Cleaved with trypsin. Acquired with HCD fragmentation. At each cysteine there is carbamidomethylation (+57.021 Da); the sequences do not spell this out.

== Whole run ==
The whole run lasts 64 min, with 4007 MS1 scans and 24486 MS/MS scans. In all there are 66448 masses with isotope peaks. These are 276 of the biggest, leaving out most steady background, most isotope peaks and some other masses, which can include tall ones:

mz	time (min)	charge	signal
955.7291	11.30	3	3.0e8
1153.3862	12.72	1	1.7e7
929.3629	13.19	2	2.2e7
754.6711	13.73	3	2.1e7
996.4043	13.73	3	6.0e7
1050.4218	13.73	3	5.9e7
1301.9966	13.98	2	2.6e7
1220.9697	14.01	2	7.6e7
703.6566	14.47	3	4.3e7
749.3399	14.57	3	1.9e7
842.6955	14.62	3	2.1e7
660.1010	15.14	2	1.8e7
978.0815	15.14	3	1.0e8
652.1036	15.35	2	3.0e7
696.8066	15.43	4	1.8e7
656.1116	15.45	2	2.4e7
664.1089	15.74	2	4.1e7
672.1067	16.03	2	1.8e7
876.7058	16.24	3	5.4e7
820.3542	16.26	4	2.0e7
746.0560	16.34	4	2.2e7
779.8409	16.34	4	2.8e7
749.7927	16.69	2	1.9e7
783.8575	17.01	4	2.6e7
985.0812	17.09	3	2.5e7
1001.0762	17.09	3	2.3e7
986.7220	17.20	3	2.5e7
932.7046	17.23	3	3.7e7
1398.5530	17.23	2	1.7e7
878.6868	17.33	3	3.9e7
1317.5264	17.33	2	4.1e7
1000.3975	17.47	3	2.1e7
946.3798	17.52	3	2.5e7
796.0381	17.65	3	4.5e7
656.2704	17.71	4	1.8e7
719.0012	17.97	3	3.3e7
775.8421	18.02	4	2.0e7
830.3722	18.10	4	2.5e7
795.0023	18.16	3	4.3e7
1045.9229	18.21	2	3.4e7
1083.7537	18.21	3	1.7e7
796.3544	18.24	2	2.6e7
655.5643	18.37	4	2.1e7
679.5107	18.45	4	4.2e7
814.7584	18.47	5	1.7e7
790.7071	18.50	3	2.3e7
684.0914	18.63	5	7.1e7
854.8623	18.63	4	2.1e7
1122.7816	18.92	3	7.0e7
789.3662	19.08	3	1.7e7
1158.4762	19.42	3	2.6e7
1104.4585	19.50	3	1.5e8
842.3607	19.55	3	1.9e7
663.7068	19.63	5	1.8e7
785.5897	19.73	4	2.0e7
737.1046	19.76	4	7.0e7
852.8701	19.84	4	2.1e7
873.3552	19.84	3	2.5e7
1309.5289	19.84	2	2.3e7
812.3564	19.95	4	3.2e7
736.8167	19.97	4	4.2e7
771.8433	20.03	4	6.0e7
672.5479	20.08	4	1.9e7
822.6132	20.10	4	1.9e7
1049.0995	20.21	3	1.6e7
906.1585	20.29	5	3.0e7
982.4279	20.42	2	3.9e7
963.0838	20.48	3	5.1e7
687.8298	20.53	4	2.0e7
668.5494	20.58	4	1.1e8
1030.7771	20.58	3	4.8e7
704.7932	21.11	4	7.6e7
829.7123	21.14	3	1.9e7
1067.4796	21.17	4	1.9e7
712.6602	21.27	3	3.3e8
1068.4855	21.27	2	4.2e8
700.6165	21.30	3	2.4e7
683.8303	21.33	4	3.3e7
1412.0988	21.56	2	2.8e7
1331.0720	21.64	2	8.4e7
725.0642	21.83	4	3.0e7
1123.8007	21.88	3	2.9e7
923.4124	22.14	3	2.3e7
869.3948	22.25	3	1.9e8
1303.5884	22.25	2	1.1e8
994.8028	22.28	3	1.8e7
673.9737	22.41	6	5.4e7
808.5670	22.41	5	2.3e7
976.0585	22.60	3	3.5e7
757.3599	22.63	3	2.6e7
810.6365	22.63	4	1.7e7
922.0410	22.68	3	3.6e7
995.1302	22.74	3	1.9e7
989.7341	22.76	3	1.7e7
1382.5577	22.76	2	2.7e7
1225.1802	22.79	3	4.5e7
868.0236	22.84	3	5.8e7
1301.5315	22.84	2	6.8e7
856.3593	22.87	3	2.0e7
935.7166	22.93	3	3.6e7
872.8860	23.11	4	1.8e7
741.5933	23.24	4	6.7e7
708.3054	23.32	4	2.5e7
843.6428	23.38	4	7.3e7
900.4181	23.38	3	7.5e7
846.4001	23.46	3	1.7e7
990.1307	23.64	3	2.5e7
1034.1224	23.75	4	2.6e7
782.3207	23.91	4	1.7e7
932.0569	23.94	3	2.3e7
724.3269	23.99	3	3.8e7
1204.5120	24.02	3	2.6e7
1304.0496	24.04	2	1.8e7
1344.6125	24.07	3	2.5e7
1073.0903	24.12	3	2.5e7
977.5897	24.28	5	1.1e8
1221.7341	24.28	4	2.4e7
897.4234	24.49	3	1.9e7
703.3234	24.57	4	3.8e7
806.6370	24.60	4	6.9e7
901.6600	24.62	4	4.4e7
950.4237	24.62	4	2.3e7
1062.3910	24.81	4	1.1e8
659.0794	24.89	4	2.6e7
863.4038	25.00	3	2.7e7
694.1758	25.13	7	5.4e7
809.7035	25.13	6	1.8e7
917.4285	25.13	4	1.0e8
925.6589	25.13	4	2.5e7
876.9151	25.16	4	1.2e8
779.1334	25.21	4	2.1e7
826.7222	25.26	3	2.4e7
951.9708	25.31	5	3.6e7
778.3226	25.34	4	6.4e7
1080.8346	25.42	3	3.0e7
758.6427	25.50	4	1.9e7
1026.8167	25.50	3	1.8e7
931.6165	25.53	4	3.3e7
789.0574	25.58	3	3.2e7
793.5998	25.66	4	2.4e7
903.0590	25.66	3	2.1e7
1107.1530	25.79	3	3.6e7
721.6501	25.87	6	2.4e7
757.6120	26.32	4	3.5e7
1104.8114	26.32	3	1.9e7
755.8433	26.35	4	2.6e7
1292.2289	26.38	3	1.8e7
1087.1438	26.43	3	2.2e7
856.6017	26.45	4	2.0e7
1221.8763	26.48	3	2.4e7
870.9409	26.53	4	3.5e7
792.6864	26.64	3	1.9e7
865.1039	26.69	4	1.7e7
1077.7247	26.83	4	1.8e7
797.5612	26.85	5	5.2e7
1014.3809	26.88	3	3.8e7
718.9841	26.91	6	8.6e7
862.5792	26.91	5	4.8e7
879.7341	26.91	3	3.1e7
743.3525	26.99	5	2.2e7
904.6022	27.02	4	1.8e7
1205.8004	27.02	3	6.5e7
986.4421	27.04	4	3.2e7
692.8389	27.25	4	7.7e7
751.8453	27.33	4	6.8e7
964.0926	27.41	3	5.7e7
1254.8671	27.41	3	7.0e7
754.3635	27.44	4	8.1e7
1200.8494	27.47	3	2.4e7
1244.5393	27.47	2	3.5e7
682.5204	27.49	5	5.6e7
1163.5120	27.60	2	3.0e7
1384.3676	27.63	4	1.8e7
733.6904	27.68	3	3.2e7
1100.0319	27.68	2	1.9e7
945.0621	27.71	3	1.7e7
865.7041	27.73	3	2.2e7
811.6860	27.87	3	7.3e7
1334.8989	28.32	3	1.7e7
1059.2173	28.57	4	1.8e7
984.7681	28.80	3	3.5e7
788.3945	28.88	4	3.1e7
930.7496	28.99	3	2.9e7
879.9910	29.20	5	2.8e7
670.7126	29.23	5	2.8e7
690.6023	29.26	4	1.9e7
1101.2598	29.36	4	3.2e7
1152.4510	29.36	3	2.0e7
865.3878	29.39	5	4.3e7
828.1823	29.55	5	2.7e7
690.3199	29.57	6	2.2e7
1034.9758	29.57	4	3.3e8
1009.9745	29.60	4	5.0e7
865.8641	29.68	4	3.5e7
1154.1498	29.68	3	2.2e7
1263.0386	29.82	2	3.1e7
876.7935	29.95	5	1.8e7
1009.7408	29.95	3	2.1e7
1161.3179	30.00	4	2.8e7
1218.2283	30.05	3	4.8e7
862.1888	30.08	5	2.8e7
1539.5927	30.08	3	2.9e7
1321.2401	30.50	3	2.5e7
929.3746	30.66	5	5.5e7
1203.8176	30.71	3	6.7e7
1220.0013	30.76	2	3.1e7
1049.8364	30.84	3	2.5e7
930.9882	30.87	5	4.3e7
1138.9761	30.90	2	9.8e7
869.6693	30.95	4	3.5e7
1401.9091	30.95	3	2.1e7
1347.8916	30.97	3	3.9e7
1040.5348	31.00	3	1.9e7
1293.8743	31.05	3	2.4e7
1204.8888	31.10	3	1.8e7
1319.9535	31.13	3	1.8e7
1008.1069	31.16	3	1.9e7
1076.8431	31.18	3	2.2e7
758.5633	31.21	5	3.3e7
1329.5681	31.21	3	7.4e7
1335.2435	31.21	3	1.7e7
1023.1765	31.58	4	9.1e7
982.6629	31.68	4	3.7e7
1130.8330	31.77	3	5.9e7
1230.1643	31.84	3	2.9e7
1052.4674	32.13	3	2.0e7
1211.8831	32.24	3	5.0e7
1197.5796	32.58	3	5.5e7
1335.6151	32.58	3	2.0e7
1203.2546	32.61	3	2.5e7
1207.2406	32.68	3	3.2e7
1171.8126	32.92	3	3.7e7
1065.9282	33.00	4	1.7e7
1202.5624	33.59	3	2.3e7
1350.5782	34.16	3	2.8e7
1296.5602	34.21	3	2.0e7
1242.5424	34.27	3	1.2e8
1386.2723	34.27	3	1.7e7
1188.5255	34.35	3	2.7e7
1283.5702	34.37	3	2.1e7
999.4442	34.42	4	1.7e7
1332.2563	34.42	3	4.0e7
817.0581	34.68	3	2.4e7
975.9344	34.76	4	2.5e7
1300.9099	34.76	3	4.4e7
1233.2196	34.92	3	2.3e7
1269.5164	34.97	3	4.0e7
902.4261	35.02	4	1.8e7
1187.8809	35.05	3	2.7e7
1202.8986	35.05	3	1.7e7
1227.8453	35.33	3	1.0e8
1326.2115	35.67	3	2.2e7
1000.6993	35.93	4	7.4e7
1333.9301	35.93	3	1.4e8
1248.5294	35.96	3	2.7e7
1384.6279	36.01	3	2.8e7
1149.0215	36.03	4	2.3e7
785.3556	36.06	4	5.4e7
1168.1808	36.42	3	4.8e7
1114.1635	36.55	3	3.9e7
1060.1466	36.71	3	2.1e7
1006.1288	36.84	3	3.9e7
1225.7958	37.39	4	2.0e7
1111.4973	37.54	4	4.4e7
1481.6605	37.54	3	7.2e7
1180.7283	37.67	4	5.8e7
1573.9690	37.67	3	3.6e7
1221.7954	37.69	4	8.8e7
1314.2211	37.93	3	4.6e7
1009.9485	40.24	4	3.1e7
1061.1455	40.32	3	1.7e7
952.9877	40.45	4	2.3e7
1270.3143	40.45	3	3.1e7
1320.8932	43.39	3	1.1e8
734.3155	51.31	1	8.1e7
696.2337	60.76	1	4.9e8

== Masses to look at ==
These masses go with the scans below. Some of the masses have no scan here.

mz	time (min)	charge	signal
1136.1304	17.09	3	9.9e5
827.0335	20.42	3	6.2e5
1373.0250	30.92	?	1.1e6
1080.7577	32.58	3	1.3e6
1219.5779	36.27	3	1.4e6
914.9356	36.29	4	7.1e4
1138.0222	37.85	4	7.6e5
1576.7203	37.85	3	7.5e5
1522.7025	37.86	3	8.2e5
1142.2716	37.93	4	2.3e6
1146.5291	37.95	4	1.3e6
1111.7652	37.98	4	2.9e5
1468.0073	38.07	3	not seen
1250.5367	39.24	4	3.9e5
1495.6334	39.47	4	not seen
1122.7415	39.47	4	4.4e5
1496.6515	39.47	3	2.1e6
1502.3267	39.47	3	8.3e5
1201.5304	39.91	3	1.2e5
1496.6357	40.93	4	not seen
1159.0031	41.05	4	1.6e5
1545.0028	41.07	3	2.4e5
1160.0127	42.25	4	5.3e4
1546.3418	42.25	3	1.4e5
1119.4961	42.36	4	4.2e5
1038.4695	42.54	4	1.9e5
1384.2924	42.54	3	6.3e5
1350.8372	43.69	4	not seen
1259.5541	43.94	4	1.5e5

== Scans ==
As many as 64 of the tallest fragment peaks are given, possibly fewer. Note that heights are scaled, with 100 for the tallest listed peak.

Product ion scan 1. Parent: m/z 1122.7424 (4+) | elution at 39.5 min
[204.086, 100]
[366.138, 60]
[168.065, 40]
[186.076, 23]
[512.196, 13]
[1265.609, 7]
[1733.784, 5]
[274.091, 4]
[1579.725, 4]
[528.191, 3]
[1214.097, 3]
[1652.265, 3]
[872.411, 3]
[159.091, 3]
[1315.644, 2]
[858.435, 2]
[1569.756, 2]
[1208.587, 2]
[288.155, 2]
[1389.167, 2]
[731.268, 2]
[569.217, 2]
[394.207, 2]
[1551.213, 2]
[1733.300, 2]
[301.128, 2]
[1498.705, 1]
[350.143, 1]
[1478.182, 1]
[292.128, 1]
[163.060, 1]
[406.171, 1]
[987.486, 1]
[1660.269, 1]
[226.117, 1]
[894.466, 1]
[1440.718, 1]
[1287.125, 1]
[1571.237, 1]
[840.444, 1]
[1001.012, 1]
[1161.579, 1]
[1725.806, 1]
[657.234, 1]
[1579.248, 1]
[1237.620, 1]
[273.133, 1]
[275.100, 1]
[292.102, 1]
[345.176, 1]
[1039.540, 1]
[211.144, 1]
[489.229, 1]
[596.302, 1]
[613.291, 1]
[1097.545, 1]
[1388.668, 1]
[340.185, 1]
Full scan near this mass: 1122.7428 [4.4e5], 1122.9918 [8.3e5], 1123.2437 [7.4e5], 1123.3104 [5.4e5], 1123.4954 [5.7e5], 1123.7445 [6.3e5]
Top candidate: no reliable match

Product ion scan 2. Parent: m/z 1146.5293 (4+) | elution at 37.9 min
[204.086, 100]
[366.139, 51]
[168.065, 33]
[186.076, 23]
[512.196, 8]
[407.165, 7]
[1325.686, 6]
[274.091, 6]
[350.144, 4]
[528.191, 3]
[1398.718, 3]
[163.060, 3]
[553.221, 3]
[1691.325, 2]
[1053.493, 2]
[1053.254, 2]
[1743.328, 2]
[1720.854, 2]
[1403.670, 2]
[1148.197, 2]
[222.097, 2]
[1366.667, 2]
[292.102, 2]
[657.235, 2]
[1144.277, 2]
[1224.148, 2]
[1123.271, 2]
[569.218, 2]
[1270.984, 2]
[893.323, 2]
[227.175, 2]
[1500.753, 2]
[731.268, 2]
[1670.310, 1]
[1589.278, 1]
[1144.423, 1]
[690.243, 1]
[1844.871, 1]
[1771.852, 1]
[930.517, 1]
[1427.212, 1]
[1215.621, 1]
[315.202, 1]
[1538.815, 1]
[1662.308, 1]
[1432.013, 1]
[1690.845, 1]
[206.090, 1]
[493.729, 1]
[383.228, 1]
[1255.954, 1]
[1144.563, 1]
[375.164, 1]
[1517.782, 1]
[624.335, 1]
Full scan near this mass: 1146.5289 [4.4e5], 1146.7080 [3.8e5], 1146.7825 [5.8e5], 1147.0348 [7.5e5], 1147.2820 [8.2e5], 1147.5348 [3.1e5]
Top candidate: unknown

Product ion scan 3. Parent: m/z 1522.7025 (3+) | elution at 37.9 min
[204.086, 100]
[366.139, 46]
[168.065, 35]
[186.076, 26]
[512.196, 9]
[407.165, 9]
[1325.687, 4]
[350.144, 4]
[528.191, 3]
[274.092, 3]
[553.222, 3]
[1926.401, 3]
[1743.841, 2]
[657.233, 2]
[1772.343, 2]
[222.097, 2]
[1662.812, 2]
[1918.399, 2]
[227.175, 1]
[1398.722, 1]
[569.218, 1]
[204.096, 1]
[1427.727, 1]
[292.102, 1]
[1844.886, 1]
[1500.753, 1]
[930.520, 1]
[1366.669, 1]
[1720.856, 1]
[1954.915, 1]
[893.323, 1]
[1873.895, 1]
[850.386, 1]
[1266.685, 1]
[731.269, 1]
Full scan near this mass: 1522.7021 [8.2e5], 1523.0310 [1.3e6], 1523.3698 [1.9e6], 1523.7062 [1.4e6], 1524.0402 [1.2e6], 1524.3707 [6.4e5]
Top candidate: no confident match

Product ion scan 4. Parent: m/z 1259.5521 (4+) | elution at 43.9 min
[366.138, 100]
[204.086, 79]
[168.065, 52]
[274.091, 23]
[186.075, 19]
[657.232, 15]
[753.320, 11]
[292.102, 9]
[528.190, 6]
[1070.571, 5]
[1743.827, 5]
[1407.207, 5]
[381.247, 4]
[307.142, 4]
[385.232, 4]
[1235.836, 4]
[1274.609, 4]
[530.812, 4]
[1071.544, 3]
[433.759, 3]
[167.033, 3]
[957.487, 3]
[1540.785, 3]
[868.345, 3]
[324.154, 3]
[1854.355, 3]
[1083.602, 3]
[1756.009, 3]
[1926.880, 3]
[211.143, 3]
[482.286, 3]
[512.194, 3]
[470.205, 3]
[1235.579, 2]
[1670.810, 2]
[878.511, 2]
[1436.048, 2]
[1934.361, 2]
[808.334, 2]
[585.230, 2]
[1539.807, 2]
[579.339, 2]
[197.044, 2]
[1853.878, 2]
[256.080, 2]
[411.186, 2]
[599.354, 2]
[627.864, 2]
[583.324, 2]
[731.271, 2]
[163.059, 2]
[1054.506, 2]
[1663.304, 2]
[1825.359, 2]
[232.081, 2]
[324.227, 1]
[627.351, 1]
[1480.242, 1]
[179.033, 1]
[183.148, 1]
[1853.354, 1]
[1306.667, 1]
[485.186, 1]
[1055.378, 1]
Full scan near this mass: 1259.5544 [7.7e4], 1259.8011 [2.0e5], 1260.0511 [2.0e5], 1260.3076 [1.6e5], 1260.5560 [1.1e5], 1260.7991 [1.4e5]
Top candidate: unassigned

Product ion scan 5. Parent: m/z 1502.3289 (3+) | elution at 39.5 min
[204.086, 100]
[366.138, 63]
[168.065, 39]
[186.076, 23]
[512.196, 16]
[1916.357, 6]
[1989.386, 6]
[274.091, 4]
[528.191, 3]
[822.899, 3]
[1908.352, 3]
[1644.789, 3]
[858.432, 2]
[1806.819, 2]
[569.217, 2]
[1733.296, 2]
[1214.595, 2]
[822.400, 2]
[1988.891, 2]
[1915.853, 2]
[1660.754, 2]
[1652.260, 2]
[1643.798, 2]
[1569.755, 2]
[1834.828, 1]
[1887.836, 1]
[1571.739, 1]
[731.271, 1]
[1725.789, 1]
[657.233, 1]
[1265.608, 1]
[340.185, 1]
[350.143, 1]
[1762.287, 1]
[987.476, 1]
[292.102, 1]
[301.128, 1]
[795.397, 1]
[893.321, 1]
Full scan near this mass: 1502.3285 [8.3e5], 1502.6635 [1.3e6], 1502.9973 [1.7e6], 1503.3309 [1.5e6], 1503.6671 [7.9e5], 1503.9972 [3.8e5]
Top candidate: not identified

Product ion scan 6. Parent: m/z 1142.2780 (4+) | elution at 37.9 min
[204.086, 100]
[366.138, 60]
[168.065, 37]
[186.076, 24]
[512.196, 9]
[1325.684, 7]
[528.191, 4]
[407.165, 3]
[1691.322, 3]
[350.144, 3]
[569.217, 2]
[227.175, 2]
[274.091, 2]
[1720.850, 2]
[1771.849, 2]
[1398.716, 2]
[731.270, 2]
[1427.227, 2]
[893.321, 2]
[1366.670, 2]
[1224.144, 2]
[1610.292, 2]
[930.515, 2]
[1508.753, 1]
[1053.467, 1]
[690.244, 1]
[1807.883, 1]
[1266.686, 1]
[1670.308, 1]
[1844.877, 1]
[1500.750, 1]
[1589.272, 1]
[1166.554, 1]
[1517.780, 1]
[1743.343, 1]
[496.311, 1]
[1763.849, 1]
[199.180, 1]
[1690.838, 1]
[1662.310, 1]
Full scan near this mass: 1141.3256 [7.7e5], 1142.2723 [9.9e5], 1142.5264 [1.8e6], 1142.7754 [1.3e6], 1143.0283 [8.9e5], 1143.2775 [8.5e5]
Top candidate: unidentified

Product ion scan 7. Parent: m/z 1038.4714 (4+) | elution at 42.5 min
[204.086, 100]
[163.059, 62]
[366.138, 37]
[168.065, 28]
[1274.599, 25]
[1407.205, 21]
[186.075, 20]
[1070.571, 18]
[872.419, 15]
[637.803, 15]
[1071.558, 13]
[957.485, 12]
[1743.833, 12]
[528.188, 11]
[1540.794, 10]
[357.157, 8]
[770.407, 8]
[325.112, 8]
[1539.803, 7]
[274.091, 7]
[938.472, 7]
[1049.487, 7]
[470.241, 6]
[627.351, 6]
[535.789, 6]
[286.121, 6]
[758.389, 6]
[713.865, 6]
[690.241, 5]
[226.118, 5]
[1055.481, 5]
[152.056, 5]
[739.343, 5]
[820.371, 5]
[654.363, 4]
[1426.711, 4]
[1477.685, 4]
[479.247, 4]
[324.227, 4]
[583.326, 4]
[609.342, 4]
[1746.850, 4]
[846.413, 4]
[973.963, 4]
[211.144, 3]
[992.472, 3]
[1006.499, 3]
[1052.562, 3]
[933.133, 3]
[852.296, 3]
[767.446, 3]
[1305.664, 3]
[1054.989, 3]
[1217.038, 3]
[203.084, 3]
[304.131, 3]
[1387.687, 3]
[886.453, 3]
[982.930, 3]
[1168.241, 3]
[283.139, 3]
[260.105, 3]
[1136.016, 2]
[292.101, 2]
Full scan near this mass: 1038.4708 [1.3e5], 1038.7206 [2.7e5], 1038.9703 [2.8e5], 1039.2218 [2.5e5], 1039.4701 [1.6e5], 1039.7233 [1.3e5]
Top candidate: MATPLLMQALPMGALPQGPMQNATK with an N-glycan of about 1541 Da, composition not settled (0.90)
Matched peaks: HexNAc = 204.086, HexHexNAc = 366.138, HexNAc-2H2O = 168.065, Y1^2 = 1407.205, HexNAc-H2O = 186.075, b10 = 1070.571, b9 = 957.485, Hex2HexNAc = 528.188, b15 M+1 = 1540.794, internal PMQ = 357.157, b15 = 1539.803, Y1^3 = 938.472, internal PMGAL = 470.241, b6 = 627.351, b3-18 = 286.121, b7 = 758.389, internal PQ = 226.118, internal PLLMQA = 654.363, b14 = 1426.711, internal PLL = 324.227, internal PLLMQ = 583.326, b6-18 = 609.342, y8 = 846.413, internal PL = 211.144, b10-18 = 1052.562, Y0^2 = 1305.664, b2 = 203.084, b3 = 304.131, b8 = 886.453, internal PQG = 283.139, internal MQ = 260.105

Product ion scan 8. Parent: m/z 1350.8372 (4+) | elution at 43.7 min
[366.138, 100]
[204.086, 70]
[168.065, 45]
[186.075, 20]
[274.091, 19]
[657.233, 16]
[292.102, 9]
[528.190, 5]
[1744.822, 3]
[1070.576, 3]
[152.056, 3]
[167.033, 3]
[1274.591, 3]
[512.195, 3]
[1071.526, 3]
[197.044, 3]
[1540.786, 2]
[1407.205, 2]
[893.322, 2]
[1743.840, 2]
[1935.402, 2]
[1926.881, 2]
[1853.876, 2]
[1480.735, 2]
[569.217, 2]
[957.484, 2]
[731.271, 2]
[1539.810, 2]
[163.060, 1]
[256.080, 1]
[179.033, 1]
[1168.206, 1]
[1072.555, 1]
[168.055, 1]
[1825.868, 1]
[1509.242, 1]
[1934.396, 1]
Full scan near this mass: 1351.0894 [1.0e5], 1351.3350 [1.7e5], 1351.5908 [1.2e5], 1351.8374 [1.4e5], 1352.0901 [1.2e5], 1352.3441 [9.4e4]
Top candidate: no confident match

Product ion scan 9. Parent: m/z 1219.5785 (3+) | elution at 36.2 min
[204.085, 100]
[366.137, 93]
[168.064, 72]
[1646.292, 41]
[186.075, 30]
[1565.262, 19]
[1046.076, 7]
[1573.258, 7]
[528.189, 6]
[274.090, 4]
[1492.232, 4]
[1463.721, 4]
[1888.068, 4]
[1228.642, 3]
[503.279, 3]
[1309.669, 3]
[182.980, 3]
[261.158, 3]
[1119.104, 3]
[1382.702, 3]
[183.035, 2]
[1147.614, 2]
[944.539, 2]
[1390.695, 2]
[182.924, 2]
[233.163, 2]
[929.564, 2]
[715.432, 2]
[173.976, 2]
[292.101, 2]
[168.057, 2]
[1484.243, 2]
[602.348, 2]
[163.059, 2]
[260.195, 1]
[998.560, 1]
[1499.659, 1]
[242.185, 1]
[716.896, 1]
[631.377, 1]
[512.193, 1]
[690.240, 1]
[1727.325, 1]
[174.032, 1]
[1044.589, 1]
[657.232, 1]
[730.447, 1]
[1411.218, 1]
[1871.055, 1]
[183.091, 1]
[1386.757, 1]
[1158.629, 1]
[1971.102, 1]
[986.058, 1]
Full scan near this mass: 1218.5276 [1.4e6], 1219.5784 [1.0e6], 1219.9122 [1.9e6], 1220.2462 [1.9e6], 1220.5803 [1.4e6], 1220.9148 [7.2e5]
Top candidate: IFLKEVNDTLLVNELK plus an N-glycan near 1769 Da; its composition is open (0.90)
Matched peaks: HexNAc = 204.085, HexHexNAc = 366.137, HexNAc-2H2O = 168.064, HexNAc-H2O = 186.075, Y1^2 = 1046.076, Hex2HexNAc = 528.189, Y0 = 1888.068, Y3^2 = 1228.642, y4 = 503.279, Y4^2 = 1309.669, b2 = 261.158, Y1+Fuc^2 = 1119.104, Y2^2 = 1147.614, Y0^2 = 944.539, Y5^2 = 1390.695, a2 = 233.163, y8 = 929.564, y6 = 715.432, y5 = 602.348, y2 = 260.195, y2-18 = 242.185, b5 = 631.377, HexHexNAcFuc = 512.193, y9 = 1044.589, b6 = 730.447, y10 = 1158.629

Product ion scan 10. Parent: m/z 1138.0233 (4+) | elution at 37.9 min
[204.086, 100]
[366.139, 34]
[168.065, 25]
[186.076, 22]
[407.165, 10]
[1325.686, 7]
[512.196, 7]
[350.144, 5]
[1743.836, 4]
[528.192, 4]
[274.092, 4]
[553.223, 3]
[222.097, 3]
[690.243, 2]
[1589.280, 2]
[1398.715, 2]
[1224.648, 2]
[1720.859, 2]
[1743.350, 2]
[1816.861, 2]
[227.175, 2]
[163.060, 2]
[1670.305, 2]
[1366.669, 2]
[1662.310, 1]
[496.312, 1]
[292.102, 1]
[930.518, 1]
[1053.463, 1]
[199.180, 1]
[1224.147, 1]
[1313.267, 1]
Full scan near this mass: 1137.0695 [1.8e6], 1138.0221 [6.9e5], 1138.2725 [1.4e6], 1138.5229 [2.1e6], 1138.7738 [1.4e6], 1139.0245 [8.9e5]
Top candidate: no reliable match

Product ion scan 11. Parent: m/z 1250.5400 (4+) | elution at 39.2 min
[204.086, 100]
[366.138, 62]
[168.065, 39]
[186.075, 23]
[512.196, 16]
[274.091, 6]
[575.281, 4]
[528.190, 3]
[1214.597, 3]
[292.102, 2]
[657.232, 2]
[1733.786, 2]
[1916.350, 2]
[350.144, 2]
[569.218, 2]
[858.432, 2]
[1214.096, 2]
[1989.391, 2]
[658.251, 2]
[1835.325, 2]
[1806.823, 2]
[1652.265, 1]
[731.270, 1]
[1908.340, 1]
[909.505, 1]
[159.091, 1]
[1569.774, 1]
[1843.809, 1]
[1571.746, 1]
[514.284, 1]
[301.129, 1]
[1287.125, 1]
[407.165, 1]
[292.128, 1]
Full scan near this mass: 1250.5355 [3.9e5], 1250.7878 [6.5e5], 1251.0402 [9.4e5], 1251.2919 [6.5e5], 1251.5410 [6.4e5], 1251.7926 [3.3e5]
Top candidate: no reliable match

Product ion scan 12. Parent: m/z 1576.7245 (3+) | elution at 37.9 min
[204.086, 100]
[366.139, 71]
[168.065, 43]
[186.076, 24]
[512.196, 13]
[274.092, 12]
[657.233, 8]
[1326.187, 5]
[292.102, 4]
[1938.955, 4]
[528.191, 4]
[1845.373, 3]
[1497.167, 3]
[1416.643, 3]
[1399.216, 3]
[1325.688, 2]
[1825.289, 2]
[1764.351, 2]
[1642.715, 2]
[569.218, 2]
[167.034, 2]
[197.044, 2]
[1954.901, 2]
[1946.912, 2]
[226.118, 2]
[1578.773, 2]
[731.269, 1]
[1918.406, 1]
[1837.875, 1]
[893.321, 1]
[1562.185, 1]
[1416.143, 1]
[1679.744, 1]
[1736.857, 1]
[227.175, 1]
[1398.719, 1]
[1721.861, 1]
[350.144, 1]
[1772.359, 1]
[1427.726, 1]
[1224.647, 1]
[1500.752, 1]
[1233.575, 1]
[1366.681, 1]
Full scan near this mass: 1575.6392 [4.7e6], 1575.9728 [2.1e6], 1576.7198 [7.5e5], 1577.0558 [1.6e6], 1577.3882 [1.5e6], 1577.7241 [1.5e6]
Top candidate: not identified

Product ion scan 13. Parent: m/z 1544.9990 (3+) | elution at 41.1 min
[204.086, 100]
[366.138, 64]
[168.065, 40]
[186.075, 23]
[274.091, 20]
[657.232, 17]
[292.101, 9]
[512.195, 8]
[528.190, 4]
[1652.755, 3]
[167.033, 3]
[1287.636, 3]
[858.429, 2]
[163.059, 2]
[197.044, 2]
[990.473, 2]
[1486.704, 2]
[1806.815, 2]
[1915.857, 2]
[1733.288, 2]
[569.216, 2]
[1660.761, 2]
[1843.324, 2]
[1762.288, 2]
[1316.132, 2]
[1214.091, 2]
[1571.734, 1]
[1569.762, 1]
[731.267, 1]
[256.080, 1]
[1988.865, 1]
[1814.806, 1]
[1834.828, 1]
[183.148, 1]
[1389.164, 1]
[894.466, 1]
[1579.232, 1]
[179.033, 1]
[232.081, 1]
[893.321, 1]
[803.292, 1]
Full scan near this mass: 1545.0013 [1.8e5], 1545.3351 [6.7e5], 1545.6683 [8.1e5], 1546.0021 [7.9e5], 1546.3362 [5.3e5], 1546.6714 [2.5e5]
Top candidate: not identified

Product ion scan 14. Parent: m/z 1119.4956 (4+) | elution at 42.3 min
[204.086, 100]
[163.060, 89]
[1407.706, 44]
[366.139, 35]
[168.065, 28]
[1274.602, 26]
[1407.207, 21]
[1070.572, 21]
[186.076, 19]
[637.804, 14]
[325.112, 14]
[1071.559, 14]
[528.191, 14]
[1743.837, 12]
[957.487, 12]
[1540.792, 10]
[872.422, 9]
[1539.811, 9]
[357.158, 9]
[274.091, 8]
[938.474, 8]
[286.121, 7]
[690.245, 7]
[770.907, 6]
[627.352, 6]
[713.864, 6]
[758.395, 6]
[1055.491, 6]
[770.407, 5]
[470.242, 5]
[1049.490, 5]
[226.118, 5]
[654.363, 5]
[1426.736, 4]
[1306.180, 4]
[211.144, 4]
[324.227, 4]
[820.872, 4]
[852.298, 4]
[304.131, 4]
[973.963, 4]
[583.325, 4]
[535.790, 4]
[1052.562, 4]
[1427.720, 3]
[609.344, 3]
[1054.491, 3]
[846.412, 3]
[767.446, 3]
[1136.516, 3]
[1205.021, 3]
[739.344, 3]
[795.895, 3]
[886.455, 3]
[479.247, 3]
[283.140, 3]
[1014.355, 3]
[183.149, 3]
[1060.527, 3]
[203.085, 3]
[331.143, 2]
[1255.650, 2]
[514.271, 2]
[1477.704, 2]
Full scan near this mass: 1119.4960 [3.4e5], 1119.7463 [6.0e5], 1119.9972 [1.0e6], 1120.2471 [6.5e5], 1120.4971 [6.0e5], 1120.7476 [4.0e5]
Top candidate: no confident match

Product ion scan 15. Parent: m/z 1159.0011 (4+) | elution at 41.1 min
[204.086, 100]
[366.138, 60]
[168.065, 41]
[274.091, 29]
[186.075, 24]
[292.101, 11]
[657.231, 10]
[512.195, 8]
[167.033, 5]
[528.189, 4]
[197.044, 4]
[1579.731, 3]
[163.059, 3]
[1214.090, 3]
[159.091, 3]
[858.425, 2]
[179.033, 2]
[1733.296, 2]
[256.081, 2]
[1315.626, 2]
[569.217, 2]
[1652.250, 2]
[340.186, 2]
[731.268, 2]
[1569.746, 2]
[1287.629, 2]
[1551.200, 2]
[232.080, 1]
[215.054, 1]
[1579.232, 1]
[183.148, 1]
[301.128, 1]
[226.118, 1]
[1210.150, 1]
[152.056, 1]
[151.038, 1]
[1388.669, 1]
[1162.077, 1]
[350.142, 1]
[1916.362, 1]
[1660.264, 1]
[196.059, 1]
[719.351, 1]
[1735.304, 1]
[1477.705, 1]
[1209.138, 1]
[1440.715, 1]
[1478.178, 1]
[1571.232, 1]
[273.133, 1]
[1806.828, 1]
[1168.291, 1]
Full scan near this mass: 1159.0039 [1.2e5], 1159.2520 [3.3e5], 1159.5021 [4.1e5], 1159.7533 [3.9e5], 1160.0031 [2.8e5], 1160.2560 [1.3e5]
Top candidate: no reliable match

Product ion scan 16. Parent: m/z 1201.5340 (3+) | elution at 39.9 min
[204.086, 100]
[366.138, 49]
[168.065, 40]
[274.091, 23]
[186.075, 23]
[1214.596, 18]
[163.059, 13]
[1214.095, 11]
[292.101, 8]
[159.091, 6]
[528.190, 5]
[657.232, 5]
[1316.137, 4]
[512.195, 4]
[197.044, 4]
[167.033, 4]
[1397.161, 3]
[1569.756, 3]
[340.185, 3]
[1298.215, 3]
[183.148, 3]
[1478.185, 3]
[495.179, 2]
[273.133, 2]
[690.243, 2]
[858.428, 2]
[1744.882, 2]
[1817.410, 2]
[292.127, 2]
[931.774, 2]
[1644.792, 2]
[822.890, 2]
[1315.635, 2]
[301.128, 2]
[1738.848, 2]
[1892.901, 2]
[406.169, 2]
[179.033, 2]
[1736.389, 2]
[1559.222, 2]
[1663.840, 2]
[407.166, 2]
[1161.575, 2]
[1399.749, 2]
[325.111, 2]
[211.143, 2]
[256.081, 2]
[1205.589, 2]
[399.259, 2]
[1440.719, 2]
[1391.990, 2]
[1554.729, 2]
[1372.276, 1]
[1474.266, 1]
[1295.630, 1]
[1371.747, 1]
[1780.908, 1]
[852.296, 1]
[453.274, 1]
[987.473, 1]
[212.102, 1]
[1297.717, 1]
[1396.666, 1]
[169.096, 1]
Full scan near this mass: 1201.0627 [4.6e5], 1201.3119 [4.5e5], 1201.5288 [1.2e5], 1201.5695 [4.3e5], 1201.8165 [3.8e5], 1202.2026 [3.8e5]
Top candidate: IDLTTHNVTLEEPIEINWS with an N-glycan of about 1378 Da, composition not settled (0.90)
Matched peaks: HexNAc = 204.086, HexHexNAc = 366.138, HexNAc-2H2O = 168.065, HexNAc-H2O = 186.075, Y1^2 M+1 = 1214.596, Y1^2 = 1214.095, imm W = 159.091, Hex2HexNAc = 528.190, Y2^2 M+1 = 1316.137, Y3^2 M+1 = 1397.161, internal EPI = 340.185, internal PI-28 = 183.148, internal NW-28 = 273.133, y7 = 858.428, y2 = 292.127, Y2^2 = 1315.635, internal NW = 301.128, y3 = 406.169, internal PI = 211.143, internal PIEI = 453.274, y8 = 987.473, Y3^2 = 1396.666

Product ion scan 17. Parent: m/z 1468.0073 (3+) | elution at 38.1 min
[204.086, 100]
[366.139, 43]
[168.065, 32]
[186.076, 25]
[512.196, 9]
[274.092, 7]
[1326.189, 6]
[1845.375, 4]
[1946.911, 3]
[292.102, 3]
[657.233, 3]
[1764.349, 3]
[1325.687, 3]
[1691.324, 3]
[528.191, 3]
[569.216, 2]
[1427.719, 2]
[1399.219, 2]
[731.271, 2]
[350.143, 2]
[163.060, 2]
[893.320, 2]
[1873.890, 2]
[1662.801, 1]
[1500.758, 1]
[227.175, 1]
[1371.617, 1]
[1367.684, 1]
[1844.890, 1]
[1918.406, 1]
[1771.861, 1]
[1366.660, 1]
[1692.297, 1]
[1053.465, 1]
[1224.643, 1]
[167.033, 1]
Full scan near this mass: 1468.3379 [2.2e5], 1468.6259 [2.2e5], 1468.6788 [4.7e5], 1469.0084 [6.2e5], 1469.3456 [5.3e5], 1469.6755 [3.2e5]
Top candidate: none found

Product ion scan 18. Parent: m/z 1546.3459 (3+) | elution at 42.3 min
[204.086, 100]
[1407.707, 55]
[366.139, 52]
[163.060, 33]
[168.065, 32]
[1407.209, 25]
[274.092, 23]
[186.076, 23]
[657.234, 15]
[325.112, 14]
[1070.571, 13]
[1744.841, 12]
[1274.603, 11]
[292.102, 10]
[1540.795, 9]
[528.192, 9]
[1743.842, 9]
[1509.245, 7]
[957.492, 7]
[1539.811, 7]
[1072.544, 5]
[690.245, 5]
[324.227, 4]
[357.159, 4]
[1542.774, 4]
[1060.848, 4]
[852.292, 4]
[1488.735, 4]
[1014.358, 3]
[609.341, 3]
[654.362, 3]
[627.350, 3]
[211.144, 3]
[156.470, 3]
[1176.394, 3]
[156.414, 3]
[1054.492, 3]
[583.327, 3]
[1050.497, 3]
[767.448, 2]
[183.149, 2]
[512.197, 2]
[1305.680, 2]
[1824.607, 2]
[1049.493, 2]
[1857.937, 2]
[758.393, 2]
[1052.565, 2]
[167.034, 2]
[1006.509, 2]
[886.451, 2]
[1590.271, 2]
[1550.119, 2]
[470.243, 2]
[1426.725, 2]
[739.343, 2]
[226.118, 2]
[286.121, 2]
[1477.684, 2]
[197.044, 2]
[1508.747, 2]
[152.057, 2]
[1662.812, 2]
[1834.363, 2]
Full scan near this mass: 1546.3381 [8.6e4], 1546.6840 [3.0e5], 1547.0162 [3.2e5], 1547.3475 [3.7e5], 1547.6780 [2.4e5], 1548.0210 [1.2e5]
Top candidate: MATPLLMQALPMGALPQGPMQNATK with an N-glycan of about 2027 Da, composition not settled (0.90)
Matched peaks: HexNAc = 204.086, Y1^2 M+1 = 1407.707, HexHexNAc = 366.139, HexNAc-2H2O = 168.065, Y1^2 = 1407.209, HexNAc-H2O = 186.076, b10 = 1070.571, Hex2HexNAc = 528.192, b9 = 957.492, b15 = 1539.811, internal PLL = 324.227, internal PMQ = 357.159, b6-18 = 609.341, internal PLLMQA = 654.362, b6 = 627.350, internal PL = 211.144, y10-17 = 1054.492, internal PLLMQ = 583.327, internal PL-28 = 183.149, b7 = 758.393, b10-18 = 1052.565, b8 = 886.451, internal PMGAL = 470.243, b14 = 1426.725, internal PQ = 226.118, b3-18 = 286.121, Y2^2 = 1508.747

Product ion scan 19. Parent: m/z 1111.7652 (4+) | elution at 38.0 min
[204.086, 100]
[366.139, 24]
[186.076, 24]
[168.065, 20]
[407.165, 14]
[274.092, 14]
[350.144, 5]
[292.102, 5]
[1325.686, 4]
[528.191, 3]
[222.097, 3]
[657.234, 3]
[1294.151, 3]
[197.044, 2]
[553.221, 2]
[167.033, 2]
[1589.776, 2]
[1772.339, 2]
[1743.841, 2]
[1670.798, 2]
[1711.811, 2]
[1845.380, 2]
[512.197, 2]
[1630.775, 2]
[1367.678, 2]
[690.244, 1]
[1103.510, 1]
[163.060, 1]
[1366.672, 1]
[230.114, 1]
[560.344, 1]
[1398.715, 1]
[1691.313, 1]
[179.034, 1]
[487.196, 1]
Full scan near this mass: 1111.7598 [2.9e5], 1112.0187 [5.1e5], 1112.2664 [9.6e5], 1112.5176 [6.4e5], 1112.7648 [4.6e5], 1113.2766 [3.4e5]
Top candidate: none found

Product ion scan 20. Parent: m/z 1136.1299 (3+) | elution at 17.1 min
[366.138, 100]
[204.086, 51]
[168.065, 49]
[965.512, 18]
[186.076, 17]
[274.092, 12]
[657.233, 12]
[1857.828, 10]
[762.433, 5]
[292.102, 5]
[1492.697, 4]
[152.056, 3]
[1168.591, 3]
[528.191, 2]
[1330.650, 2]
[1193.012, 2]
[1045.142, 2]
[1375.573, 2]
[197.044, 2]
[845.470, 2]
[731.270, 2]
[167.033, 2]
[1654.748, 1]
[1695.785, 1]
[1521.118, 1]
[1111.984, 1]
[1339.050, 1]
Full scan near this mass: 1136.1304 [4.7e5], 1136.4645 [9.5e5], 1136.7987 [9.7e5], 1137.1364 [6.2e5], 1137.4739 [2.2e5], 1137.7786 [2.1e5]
Top candidate: unknown

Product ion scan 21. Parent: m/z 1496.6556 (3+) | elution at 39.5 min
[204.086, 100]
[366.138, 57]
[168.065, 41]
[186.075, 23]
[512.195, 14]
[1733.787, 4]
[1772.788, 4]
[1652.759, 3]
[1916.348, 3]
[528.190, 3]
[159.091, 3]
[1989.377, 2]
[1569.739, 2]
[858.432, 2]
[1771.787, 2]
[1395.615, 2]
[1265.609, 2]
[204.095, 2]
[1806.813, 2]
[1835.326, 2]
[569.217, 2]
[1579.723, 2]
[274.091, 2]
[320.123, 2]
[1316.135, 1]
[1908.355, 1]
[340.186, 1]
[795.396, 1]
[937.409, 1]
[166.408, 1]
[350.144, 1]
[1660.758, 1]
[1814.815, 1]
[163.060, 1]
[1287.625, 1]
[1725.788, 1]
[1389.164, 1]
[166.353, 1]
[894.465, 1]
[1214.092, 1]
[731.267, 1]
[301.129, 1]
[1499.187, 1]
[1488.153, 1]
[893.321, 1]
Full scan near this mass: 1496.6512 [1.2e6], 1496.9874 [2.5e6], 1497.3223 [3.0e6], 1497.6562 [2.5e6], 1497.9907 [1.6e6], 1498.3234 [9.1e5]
Top candidate: no peptide assigned

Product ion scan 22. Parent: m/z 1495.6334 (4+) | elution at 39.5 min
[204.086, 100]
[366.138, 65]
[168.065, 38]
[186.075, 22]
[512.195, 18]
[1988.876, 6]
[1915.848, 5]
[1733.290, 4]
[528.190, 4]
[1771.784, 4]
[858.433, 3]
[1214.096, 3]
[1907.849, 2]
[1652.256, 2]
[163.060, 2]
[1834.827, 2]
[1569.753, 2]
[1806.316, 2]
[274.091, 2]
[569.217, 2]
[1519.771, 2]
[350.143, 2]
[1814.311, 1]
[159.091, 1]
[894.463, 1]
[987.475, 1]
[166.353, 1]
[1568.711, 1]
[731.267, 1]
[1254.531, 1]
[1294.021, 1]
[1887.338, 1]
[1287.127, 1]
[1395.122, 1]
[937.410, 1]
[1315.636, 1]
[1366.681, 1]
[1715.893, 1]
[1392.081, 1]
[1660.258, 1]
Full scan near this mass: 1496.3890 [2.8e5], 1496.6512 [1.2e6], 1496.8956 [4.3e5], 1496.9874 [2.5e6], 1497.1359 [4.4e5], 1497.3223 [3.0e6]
Top candidate: no reliable match

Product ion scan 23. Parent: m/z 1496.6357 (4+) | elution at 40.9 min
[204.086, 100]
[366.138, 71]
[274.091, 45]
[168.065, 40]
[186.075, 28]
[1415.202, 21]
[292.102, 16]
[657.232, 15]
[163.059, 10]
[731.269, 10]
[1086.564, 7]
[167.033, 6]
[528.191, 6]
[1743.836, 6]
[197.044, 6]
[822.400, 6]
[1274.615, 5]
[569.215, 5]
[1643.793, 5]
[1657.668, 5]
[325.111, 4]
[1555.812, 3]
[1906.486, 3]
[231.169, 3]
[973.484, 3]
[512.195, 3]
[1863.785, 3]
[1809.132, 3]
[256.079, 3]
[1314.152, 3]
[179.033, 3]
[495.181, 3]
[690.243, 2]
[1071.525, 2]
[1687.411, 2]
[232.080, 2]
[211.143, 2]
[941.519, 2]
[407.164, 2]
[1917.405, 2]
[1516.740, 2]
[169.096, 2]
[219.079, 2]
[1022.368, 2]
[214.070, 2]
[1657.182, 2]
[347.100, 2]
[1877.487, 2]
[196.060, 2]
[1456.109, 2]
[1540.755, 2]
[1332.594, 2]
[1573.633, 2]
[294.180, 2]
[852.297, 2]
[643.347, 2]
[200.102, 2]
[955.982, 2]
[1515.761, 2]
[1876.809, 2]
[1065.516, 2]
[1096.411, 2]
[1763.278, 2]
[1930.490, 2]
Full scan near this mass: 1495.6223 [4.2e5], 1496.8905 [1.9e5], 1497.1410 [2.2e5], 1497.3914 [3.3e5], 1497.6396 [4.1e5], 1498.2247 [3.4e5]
Top candidate: M[Oxidation]ATPLLMQALPMGALPQGPMQNATK, glycosylated (about 3356 Da of glycan, composition uncertain), taking the precursor as the M+1 isotope peak (0.90)
Matched peaks: HexNAc = 204.086, HexHexNAc = 366.138, NeuAc-H2O = 274.091, HexNAc-2H2O = 168.065, HexNAc-H2O = 186.075, Y1^2 = 1415.202, NeuAc = 292.102, HexHexNAcNeuAc = 657.232, b10 = 1086.564, Hex2HexNAc = 528.191, b15 = 1555.812, b9 = 973.484, HexHexNAcFuc = 512.195, y10 = 1071.525, internal PL = 211.143, Y2^2 = 1516.740, b2 = 219.079, y15 = 1540.755, b6 = 643.347, internal QA = 200.102, Y3^3 = 1065.516

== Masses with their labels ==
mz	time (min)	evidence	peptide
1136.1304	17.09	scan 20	unassigned
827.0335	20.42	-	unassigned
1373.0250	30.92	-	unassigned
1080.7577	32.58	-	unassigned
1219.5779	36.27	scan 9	IFLKEVNDTLLVNELK, glycosylated (about 1769 Da of glycan, composition uncertain)
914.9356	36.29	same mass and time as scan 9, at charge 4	IFLKEVNDTLLVNELK plus an N-glycan near 1769 Da; its composition is open
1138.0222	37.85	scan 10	unassigned
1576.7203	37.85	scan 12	unassigned
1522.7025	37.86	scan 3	unassigned
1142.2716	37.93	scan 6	unassigned
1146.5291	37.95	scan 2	unassigned
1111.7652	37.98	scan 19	unassigned
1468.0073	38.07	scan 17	unassigned
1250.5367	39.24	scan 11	unassigned
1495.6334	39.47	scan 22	unassigned
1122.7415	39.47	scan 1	unassigned
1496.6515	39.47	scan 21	unassigned
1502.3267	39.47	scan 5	unassigned
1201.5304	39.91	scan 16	IDLTTHNVTLEEPIEINWS plus an N-glycan near 1378 Da; its composition is open
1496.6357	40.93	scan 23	M[Oxidation]ATPLLMQALPMGALPQGPMQNATK plus an N-glycan near 3356 Da; its composition is open, taking the precursor as the M+1 isotope peak
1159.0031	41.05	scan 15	unassigned
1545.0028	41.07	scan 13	unassigned
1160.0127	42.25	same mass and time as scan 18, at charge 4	MATPLLMQALPMGALPQGPMQNATK with an N-glycan of about 2027 Da, composition not settled
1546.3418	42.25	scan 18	MATPLLMQALPMGALPQGPMQNATK, glycosylated (about 2027 Da of glycan, composition uncertain)
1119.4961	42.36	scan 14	unassigned
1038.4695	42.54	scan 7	MATPLLMQALPMGALPQGPMQNATK, glycosylated (about 1541 Da of glycan, composition uncertain)
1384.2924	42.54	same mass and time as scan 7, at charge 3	MATPLLMQALPMGALPQGPMQNATK plus an N-glycan near 1541 Da; its composition is open
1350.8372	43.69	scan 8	unassigned
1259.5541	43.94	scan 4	unassigned